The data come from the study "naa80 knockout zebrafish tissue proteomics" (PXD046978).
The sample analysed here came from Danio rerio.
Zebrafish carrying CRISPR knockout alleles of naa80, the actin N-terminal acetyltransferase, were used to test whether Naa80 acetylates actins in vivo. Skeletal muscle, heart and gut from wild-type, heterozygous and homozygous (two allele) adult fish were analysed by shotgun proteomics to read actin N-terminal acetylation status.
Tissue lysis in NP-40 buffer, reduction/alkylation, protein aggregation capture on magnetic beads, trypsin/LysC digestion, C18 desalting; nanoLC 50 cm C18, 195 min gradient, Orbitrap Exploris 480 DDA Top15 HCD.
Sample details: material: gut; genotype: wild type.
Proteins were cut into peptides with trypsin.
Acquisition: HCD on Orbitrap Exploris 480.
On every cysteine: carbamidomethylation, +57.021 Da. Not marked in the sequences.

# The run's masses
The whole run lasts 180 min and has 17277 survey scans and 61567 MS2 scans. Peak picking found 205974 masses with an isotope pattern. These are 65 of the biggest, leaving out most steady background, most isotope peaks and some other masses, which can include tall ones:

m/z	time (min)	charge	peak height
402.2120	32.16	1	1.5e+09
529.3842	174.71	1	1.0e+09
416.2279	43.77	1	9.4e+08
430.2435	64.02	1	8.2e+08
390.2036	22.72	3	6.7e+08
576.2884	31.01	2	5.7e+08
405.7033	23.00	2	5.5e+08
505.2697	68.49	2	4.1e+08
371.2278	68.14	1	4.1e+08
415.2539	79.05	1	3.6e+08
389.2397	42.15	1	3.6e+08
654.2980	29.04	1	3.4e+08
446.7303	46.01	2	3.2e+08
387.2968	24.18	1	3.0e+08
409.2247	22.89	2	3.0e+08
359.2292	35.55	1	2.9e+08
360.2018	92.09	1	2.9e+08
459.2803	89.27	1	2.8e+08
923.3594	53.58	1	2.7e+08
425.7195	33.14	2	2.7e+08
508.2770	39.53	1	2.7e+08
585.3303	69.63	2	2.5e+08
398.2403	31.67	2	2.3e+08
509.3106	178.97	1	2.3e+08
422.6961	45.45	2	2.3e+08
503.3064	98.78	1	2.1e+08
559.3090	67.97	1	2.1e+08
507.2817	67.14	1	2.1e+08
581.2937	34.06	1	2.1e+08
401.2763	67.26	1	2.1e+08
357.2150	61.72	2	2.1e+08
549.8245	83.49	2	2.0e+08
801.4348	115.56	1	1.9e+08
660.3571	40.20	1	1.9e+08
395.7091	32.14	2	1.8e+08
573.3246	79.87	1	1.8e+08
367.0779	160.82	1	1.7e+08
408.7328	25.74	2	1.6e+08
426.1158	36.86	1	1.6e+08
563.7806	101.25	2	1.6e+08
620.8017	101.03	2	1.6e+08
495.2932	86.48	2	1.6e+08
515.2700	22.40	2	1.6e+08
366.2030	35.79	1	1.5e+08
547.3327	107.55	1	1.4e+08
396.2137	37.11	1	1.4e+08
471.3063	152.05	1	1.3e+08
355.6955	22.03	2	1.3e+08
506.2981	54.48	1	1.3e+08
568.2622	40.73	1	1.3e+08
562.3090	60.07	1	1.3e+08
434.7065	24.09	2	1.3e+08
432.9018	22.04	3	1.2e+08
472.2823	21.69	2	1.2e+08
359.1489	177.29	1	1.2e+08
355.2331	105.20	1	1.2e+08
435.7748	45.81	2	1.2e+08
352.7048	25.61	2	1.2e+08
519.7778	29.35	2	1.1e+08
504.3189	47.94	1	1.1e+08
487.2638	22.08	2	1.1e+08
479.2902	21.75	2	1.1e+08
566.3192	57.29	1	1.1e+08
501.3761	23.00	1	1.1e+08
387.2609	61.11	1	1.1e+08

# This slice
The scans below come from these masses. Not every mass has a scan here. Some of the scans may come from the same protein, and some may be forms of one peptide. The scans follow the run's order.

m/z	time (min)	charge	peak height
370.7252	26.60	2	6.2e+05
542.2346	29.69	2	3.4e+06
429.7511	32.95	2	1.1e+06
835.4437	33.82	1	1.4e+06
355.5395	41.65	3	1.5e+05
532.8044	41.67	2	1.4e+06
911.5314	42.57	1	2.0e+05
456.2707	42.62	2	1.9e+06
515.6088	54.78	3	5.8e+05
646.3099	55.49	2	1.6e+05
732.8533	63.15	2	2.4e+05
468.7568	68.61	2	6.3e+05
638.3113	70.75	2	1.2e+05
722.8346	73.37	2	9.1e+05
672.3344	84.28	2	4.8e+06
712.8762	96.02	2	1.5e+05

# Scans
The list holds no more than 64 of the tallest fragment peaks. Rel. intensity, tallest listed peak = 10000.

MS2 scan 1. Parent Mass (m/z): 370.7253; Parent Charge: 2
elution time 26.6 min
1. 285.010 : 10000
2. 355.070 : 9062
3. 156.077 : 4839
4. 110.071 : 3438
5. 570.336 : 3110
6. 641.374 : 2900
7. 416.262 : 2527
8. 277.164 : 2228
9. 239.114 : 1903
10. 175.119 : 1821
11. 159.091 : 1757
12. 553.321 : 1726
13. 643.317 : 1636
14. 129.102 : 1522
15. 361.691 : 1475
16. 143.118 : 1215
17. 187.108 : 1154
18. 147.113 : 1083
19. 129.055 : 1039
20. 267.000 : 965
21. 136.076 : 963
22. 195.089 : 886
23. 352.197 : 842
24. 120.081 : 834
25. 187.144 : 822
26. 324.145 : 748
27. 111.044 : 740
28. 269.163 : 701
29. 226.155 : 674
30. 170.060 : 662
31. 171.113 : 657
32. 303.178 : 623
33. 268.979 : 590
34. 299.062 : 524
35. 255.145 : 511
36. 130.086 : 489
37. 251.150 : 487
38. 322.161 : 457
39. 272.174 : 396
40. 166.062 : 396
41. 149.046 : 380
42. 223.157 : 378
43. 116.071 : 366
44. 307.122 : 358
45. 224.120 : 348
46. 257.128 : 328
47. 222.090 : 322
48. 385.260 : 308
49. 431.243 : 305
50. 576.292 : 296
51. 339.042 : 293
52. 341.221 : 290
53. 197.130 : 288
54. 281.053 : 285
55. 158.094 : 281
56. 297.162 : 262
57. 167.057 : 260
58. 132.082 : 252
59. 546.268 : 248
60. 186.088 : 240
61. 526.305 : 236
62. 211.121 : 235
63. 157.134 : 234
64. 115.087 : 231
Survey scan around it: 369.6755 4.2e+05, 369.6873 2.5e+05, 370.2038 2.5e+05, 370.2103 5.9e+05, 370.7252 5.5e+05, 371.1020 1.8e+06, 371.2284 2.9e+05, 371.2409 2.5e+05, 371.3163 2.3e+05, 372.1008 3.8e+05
Identified fragments:
175.119 y1 +R
272.174 y2 +P
385.260 y3 +L
570.336 y5 +GQ
641.374 y6 +A
171.113 b2 +VA
158.094 y1-NH3
255.145 y2-NH3
143.118 a2
Hits:
#1 VAGQLPR | toss-up
From: Prohibitin 1 isoform X1 (phb, A0AC58IDC6), if the peptide is right

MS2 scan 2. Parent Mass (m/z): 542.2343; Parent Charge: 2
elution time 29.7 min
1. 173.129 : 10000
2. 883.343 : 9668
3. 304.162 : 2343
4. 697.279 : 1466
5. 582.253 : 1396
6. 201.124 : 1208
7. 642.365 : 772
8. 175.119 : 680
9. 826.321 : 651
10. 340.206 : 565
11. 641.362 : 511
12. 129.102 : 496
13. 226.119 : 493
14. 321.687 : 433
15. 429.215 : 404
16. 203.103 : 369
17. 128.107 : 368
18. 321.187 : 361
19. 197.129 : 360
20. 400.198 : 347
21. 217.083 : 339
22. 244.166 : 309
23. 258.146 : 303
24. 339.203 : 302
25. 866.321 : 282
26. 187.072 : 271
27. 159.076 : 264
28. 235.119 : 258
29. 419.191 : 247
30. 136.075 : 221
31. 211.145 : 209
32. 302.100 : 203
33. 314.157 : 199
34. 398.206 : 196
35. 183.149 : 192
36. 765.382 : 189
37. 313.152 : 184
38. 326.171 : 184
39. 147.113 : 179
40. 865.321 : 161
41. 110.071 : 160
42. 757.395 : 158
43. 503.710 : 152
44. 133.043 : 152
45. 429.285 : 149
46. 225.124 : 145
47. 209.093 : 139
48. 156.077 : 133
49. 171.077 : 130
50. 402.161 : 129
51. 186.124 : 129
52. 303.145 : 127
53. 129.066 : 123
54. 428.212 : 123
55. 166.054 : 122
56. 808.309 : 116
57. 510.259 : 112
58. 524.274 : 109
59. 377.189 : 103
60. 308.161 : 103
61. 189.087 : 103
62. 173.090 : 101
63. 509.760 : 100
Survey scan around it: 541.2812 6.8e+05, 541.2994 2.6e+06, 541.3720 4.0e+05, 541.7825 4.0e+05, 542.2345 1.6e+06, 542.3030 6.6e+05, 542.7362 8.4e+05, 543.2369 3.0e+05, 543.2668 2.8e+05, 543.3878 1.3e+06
Identified fragments:
175.119 y1 +R
304.162 y2 +E
419.191 y3 +D
582.253 y4 +Y
697.279 y5 +D
826.321 y6 +E
883.343 y7 +G
201.124 b2 +SI
258.146 b3 +G
402.161 y3-NH3
808.309 y6-H2O
866.321 y7-NH3
173.129 a2
159.076 internal GE-CO
187.072 internal GE
302.100 internal GED
136.075 Y immonium
Hits:
#1 SIGEDYDER | near certain
From: Prohibitin 1 isoform X1 (phb, A0AC58IDC6)

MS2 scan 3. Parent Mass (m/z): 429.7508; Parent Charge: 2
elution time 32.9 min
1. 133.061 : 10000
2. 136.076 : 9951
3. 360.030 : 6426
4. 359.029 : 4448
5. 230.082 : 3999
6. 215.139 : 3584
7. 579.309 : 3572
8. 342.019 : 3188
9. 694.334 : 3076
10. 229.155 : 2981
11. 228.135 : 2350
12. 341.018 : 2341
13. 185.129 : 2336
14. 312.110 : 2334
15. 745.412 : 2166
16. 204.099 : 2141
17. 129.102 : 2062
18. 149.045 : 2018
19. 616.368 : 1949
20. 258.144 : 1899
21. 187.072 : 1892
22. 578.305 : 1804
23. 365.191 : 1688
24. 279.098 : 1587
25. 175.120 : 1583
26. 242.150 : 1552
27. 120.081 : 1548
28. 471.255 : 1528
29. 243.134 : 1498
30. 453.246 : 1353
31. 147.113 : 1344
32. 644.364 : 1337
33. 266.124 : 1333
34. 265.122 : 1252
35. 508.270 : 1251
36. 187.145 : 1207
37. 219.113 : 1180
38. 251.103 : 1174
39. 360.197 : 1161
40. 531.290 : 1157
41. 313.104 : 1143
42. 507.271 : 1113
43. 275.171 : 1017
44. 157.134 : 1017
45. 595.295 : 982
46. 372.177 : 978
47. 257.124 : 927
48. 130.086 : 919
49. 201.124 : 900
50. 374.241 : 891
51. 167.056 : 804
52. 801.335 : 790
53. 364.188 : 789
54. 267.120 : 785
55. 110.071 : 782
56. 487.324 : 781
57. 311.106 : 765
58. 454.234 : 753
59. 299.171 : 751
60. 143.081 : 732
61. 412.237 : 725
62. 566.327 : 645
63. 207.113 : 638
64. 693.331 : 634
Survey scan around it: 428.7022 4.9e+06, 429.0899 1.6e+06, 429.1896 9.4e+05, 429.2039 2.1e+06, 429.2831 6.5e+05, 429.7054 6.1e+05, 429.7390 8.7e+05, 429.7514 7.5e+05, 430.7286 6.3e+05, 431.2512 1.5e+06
Identified fragments:
147.113 y1 +K
275.171 y2 +Q
374.241 y3 +V
487.324 y4 +L
616.368 y5 +E
745.412 y6 +E
243.134 b2 +LE
372.177 b3 +E
129.102 y1-H2O
130.086 y1-NH3
258.144 y2-NH3
215.139 a2
Hits:
#1 LEELVQK | very likely
From: ATP-dependent 6-phosphofructokinase (pfkla, E7F9M6)

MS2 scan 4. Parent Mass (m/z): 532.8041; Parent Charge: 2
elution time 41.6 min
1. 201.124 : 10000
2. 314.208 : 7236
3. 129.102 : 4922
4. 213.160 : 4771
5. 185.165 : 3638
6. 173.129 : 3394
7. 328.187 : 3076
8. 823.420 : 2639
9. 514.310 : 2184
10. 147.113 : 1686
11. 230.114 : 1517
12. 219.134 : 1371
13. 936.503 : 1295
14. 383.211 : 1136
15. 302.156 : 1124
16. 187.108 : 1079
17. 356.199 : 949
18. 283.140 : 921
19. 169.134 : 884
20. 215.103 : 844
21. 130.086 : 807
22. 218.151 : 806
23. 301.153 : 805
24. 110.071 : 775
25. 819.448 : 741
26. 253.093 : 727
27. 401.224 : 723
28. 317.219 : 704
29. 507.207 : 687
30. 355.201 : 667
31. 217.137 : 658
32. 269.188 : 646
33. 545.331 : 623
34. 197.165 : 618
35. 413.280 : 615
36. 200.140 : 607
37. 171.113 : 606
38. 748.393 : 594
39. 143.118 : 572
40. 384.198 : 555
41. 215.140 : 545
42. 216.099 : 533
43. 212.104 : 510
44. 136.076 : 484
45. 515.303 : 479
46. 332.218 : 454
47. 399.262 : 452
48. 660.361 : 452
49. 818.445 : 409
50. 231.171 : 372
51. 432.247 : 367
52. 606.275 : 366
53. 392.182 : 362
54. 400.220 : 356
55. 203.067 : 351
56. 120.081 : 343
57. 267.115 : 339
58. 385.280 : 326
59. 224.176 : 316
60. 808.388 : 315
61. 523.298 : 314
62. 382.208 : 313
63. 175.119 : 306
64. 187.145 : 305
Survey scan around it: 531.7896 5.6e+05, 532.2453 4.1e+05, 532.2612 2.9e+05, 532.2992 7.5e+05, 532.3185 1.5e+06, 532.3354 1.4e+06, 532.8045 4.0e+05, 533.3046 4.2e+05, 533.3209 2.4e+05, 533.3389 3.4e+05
Identified fragments:
147.113 y1 +K
218.151 y2 +A
317.219 y3 +V
432.247 y4 +D
545.331 y5 +I
660.361 y6 +D
823.420 y7 +Y
936.503 y8 +L
748.393 b6
129.102 y1-H2O
130.086 y1-NH3
200.140 y2-H2O
201.124 y2-NH3
224.176 b2-H2O
328.187 internal IDV
392.182 internal LYD
507.207 internal YDID
136.076 Y immonium
Hits:
#1 KLYDIDVAK | near certain
From: Large ribosomal subunit protein uL23 (rpl23a, F1QGI3)

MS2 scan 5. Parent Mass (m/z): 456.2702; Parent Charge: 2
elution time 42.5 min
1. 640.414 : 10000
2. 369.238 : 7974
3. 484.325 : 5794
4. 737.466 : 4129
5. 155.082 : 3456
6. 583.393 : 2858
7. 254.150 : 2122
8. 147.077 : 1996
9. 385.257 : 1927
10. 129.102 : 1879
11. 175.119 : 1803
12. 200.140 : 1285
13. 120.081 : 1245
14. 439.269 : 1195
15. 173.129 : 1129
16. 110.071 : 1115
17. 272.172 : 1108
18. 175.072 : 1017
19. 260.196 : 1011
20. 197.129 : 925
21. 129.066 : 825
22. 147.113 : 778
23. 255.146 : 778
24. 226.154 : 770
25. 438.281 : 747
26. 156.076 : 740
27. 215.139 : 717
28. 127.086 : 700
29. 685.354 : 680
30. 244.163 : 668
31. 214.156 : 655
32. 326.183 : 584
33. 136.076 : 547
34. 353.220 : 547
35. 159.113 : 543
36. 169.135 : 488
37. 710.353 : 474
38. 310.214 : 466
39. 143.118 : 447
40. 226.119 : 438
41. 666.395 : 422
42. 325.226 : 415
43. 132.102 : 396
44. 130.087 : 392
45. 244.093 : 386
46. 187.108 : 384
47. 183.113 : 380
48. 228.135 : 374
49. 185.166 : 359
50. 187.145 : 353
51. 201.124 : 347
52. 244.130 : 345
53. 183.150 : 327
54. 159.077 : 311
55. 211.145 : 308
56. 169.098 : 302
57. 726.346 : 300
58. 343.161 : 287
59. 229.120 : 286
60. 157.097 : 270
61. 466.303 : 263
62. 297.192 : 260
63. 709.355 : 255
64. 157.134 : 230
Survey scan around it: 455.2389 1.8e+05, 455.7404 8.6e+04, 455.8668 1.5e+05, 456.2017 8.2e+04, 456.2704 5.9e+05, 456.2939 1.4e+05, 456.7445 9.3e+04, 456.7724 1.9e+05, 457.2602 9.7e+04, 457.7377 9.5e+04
Identified fragments:
175.119 y1 +R
272.172 y2 +P
385.257 y3 +L
484.325 y4 +V
583.393 y5 +V
640.414 y6 +G
737.466 y7 +P
369.238 y7^2+
175.072 b2 +SS
255.146 y2-NH3
147.077 a2
244.130 a3
127.086 internal PG-CO
129.102 internal GV-CO
155.082 internal PG
157.097 internal GV
183.150 internal LP-CO
211.145 internal LP
254.150 internal PGV
310.214 internal VLP
353.220 internal PGVV
466.303 internal PGVVL
Hits:
#1 SSPGVVLPR | near certain
From: Carnitine O-acetyltransferase (crata, Q642H6)

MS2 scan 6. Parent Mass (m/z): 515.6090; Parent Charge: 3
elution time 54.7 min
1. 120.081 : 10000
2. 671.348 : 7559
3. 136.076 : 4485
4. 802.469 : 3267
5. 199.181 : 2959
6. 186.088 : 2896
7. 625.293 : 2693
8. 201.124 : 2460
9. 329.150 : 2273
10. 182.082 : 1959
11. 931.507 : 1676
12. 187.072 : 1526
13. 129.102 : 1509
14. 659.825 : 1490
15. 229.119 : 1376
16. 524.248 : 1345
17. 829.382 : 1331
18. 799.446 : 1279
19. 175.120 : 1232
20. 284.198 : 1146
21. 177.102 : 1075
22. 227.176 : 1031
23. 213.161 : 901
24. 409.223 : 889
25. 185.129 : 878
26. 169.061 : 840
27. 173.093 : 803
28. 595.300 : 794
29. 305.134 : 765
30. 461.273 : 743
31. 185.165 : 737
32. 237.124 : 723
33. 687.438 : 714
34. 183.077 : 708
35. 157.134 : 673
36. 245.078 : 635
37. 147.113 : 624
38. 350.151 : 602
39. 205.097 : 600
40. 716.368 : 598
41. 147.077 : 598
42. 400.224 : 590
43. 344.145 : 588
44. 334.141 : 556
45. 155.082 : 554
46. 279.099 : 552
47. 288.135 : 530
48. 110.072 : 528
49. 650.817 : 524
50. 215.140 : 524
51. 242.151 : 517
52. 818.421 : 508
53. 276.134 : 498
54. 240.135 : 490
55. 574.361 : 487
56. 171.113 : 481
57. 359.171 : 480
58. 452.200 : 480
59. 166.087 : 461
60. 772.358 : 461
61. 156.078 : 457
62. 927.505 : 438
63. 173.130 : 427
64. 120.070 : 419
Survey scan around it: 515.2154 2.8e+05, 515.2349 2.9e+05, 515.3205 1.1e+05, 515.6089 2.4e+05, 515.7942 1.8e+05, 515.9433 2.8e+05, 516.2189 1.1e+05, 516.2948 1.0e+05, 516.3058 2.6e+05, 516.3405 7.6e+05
Identified fragments:
175.120 y1 +R
671.348 y7
799.446 y8 +K
400.224 y8^2+
927.505 y9 +Q
595.300 y11^2+ +DF
659.825 y12^2+ +E
716.368 y13^2+ +L
227.176 b2 +LL
650.817 y12-H2O^2+
199.181 a2
120.081 F immonium
Hits:
#1 LLEDFQKPGGVGER | near certain
From: Carnitine O-acetyltransferase (crata, Q642H6)
Likely also present: VEDLINTVK, charge 2, m/z 515.79; its peaks: y1 147.113, b2 229.119, b3 344.145, y4 461.273, y5 574.361, y6 687.438, y7 802.469, y8 931.507

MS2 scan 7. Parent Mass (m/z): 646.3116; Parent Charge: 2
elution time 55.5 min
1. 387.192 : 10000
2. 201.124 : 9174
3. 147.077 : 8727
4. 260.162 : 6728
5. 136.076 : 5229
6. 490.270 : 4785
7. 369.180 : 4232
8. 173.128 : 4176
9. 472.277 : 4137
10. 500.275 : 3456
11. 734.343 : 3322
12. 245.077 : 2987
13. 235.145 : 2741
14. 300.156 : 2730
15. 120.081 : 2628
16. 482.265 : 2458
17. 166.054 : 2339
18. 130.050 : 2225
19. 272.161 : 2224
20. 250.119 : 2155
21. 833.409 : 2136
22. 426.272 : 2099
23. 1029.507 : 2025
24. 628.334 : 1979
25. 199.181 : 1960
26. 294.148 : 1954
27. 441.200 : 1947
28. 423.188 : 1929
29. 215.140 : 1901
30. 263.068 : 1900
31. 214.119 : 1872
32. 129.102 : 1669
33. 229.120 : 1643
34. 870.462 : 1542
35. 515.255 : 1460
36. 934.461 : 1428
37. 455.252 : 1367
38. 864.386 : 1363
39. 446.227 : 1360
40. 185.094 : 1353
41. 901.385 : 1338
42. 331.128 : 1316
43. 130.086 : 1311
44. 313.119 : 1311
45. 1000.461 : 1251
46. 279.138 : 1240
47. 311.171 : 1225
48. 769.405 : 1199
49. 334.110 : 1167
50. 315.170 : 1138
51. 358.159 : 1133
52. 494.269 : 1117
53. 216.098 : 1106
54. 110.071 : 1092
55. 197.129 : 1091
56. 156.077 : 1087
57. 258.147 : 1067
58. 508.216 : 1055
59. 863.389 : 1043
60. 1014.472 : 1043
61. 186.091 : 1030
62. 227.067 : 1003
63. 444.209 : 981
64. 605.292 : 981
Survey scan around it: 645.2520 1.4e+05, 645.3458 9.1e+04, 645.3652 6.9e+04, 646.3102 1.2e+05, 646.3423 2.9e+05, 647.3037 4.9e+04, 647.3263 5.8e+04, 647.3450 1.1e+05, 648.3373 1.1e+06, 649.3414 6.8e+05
Identified fragments:
294.148 y2 +M[Oxidation]K
490.270 y4 +PV
605.292 y5 +D
734.343 y6 +E
833.409 y7 +V
934.461 y8 +T
245.077 b2 +ED
358.159 b3 +L
129.102 y1-H2O
130.086 y1-NH3
426.272 y4-CH4SO
769.405 y7-CH4SO
870.462 y8-CH4SO
227.067 b2-H2O
441.200 b4-H2O
Hits:
#1 EDLTVEDPVM[Oxidation]K | very likely
From: Mannosyltransferase (alg12, A5PLJ6)

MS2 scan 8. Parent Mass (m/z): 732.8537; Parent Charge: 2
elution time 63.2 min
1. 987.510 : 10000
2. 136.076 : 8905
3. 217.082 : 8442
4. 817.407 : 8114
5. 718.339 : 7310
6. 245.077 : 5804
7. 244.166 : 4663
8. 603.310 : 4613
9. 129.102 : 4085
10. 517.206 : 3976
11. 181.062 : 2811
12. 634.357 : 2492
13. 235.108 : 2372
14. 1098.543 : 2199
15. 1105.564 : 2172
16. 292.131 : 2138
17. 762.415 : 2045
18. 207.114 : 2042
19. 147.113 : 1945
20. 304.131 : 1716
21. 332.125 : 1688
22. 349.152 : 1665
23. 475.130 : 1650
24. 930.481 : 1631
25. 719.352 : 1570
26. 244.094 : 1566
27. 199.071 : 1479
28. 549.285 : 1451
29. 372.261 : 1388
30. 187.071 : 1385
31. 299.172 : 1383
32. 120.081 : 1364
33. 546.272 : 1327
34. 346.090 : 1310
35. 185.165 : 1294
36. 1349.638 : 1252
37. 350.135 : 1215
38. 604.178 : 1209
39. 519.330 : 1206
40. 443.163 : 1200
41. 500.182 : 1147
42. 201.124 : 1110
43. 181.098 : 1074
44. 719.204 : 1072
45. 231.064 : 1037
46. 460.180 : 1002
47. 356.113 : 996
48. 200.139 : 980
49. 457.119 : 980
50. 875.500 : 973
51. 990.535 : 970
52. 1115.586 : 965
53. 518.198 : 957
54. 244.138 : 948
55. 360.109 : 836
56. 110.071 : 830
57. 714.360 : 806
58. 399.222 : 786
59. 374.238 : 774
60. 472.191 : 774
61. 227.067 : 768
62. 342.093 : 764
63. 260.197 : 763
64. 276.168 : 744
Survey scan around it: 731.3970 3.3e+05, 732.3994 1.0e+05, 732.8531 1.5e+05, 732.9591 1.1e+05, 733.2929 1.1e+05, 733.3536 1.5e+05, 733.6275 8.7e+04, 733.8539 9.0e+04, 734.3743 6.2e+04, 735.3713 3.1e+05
Identified fragments:
147.113 y1 +K
260.197 y2 +I
374.238 y3 +N
603.310 y6 +GGD
718.339 y7 +D
817.407 y8 +V
930.481 y9 +L
987.510 y10 +G
187.071 b2 +EG
350.135 b3 +Y
129.102 y1-H2O
1098.543 y11-NH3
549.285 y11-H2O^2+
332.125 b3-H2O
460.180 b4-H2O
517.206 b5-H2O
292.131 internal YQ
299.172 internal QGL
349.152 internal GYQ
136.076 Y immonium
Hits:
#1 EGYQGLVDGGDNIK | near certain
From: ATP-dependent 6-phosphofructokinase (pfkla, E7F9M6)

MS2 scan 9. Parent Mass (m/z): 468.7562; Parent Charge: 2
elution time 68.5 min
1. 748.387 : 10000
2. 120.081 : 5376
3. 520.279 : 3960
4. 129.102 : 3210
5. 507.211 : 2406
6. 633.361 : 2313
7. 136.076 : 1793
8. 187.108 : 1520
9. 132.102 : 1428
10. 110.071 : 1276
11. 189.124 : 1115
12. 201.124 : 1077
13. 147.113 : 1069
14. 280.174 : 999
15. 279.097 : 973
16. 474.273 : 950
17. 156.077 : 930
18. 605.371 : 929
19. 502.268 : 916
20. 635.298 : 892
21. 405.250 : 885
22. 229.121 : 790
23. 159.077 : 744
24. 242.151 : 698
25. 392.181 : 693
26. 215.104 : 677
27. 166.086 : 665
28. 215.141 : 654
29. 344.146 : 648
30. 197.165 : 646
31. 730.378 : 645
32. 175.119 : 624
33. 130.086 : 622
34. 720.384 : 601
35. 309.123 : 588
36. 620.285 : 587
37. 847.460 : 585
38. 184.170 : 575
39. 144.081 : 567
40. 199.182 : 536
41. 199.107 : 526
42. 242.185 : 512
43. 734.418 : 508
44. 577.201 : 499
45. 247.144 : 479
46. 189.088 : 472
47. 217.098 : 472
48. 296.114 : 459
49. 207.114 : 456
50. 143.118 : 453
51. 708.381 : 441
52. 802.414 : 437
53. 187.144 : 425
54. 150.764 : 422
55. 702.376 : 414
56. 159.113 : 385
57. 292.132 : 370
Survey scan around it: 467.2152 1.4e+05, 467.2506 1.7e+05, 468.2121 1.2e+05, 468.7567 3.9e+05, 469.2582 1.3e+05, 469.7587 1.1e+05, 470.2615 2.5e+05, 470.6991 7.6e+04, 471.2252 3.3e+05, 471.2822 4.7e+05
Identified fragments:
189.124 y2 +VA
242.185 b2 +KL
405.250 b3 +Y
520.279 b4 +D
633.361 b5 +I
748.387 b6 +D
847.460 b7 +V
502.268 b4-H2O
730.378 b6-H2O
605.371 a5
344.146 internal DID
392.181 internal LYD
507.211 internal YDID
136.076 Y immonium
Hits:
#1 KLYDIDVA | near certain
From: Large ribosomal subunit protein uL23 (rpl23a, F1QGI3)

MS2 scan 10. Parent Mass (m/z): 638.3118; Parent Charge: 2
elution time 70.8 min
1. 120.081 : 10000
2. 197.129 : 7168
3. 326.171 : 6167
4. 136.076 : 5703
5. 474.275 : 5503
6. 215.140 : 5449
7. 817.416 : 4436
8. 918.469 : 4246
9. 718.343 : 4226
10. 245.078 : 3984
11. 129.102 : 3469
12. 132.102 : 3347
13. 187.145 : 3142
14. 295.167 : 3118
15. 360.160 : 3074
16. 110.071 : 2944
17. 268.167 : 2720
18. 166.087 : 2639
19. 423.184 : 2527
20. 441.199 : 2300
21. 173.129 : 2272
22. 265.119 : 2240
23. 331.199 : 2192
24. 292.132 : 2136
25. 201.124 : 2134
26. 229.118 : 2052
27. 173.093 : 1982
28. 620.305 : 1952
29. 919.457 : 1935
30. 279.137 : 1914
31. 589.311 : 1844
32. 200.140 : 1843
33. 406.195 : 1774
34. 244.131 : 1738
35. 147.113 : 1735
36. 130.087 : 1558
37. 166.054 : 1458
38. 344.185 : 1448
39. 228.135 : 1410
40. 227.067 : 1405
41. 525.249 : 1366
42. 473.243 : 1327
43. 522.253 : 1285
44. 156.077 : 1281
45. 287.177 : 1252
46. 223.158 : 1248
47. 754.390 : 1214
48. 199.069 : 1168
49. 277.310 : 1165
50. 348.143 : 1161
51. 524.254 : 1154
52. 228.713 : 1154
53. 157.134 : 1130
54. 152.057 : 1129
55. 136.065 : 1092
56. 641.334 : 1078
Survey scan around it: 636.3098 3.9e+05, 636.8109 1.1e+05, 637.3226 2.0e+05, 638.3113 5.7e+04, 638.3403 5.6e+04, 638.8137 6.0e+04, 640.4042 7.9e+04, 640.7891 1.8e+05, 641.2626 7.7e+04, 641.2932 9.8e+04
Compared with scan 7, this peptide measures about 16.00 Da lighter. Recurring here: scan 7's b2. Moved by the same mass: scan 7's y4 to 474.275, y6 to 718.343, y7 to 817.416, y8 to 918.469.
Identified fragments:
147.113 y1 +K
474.275 y4 +PVM
589.311 y5 +D
718.343 y6 +E
817.416 y7 +V
918.469 y8 +T
245.078 b2 +ED
129.102 y1-H2O
130.087 y1-NH3
227.067 b2-H2O
441.199 b4-H2O
Hits:
#1 EDLTVEDPVMK | near certain
From: Mannosyltransferase (alg12, A5PLJ6)

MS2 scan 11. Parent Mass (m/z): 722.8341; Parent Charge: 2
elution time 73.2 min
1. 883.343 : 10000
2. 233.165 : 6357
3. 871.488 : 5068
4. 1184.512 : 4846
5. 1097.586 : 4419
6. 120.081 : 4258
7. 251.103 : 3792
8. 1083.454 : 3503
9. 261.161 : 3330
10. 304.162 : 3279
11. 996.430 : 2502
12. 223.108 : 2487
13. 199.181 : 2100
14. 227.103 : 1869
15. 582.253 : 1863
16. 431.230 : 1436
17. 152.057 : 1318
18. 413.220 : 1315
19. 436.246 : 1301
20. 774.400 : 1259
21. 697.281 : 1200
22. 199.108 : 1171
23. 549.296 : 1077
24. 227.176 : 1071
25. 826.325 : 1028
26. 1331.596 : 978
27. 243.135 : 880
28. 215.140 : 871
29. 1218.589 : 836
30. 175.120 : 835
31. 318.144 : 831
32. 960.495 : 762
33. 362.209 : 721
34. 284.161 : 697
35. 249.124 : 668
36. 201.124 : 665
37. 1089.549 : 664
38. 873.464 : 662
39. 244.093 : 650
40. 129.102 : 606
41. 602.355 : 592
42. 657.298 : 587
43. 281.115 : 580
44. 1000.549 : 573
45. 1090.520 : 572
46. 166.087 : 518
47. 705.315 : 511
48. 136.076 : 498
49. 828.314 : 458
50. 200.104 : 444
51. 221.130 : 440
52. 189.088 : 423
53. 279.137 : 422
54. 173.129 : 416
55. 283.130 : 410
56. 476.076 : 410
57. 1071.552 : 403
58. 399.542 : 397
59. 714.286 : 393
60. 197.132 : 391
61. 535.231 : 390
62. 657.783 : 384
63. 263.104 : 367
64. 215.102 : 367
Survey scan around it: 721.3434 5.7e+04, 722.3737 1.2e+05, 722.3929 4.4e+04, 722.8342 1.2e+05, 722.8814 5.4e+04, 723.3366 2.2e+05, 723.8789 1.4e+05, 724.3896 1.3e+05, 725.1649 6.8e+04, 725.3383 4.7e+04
Against scan 2, the neutral mass is about 361.20 Da heavier. The peaks in common include scan 2's y1, y2, y4, y5, y6 and y7.
Identified fragments:
175.120 y1 +R
304.162 y2 +E
582.253 y4 +YD
697.281 y5 +D
826.325 y6 +E
883.343 y7 +G
996.430 y8 +I
1083.454 y9 +S
1184.512 y10 +T
261.161 b2 +IF
362.209 b3 +T
657.783 y11-NH3^2+
431.230 b4-H2O
233.165 a2
173.129 internal SI-CO
189.088 internal TS
201.124 internal SI
221.130 internal FT-CO
249.124 internal FT
120.081 F immonium
136.076 Y immonium
Hits:
#1 IFTSIGEDYDER | near certain
From: Prohibitin 1 isoform X1 (phb, A0AC58IDC6)

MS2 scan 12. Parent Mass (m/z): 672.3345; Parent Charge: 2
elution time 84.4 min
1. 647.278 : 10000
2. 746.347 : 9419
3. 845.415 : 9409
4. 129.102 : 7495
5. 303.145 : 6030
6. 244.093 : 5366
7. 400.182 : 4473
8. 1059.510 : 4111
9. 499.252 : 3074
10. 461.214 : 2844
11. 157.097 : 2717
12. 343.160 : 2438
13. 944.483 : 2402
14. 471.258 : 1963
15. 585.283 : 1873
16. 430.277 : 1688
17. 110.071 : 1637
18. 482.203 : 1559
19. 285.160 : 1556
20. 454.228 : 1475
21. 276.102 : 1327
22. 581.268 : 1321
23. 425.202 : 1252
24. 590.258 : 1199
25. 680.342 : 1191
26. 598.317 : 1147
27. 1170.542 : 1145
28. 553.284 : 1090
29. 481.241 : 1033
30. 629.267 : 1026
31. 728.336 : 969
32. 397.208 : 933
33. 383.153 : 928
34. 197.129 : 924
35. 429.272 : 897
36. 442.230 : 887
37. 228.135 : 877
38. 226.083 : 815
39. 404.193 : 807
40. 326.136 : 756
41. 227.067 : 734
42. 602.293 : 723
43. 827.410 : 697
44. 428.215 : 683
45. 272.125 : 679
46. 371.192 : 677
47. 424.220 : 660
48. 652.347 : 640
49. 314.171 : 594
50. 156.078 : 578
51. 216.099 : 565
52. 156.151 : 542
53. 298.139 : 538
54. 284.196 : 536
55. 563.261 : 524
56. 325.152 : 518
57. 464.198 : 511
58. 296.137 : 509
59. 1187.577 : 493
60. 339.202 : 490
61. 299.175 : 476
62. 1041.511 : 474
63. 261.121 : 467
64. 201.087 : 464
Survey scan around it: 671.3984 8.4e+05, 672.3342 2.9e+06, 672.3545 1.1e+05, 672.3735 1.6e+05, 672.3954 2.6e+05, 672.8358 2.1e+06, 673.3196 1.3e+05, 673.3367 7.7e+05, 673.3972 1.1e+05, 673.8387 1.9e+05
Identified fragments:
303.145 y2 +HF
404.193 y3 +T
461.214 y4 +G
590.258 y5 +E
647.278 y6 +G
746.347 y7 +V
845.415 y8 +V
944.483 y9 +V
1059.510 y10 +D
1187.577 y11 +Q
157.097 b2 +GV
400.182 b4 +QD
499.252 b5 +V
598.317 b6 +V
629.267 y6-H2O
728.336 y7-H2O
827.410 y8-H2O
1170.542 y11-NH3
585.283 y11-H2O^2+
383.153 b4-NH3
481.241 b5-H2O
129.102 a2
471.258 a5
216.099 internal QD-CO
228.135 internal VQ
244.093 internal QD
296.137 internal GTH
314.171 internal DVV
343.160 internal VQD
442.230 internal VQDV
110.071 H immonium
Hits:
#1 GVQDVVVGEGTHF | near certain
From: Prohibitin 1 isoform X1 (phb, A0AC58IDC6)

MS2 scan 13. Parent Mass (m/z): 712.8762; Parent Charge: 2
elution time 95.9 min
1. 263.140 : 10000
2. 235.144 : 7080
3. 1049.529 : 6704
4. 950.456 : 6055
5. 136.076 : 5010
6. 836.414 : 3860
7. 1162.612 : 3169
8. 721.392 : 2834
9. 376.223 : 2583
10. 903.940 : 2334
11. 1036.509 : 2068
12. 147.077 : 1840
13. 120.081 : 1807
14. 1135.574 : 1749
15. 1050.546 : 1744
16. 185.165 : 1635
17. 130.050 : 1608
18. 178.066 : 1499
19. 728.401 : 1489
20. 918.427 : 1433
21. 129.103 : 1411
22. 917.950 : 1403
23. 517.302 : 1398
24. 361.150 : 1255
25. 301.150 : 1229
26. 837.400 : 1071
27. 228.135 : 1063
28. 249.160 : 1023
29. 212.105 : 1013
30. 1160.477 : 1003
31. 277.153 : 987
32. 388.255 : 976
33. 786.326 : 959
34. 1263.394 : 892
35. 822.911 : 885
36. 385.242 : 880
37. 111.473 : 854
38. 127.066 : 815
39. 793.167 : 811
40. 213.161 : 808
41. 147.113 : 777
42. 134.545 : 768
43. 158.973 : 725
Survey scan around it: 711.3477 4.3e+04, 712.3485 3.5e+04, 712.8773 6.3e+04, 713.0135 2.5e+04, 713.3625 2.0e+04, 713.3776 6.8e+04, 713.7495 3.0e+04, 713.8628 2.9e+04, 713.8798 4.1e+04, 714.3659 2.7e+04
Identified fragments:
147.113 y1 +K
388.255 y4 +GLA
517.302 y5 +E
721.392 y7 +GF
836.414 y8 +D
950.456 y9 +N
1049.529 y10 +V
1162.612 y11 +I
263.140 b2 +VY
376.223 b3 +I
129.103 y1-H2O
235.144 a2
185.165 internal IV-CO
213.161 internal IV
249.160 internal YI-CO
277.153 internal YI
120.081 F immonium
136.076 Y immonium
Hits:
#1 VYIVNDGFEGLAK | near certain
From: ATP-dependent 6-phosphofructokinase (pfkla, E7F9M6)

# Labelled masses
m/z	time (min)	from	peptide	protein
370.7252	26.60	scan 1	VAGQLPR (uncertain)	phb, if the peptide is right
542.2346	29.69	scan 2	SIGEDYDER	phb
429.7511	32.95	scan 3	LEELVQK	pfkla
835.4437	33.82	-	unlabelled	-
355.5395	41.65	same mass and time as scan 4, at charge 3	KLYDIDVAK	rpl23a
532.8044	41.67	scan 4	KLYDIDVAK	rpl23a
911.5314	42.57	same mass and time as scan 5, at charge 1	SSPGVVLPR	crata
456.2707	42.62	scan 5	SSPGVVLPR	crata
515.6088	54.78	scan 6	LLEDFQKPGGVGER	crata
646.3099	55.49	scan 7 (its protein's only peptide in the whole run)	EDLTVEDPVM[Oxidation]K	alg12 (rests on one peptide)
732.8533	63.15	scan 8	EGYQGLVDGGDNIK	pfkla
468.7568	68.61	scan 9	KLYDIDVA	rpl23a
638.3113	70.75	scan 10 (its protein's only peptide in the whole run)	EDLTVEDPVMK	alg12 (rests on one peptide)
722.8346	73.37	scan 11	IFTSIGEDYDER	phb
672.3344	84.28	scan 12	GVQDVVVGEGTHF	phb
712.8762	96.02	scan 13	VYIVNDGFEGLAK	pfkla

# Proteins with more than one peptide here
- Scans 2, 11 and 12: 3 peptides of Prohibitin 1 isoform X1 (phb, A0AC58IDC6). These scans cover residues 43-55 and 105-116 of its 271 residues. Scan 1 may belong here too.
- Scans 3, 8 and 13: 3 peptides of ATP-dependent 6-phosphofructokinase (pfkla, E7F9M6). These scans cover residues 53-66, 136-142 and 432-444 of its 780 residues.
- Scans 4 and 9: 2 peptides of Large ribosomal subunit protein uL23 (rpl23a, F1QGI3). These scans cover residues 114-122 of its 155 residues.
- Scans 5 and 6: 2 peptides of Carnitine O-acetyltransferase (crata, Q642H6). These scans cover residues 74-87 and 123-131 of its 631 residues.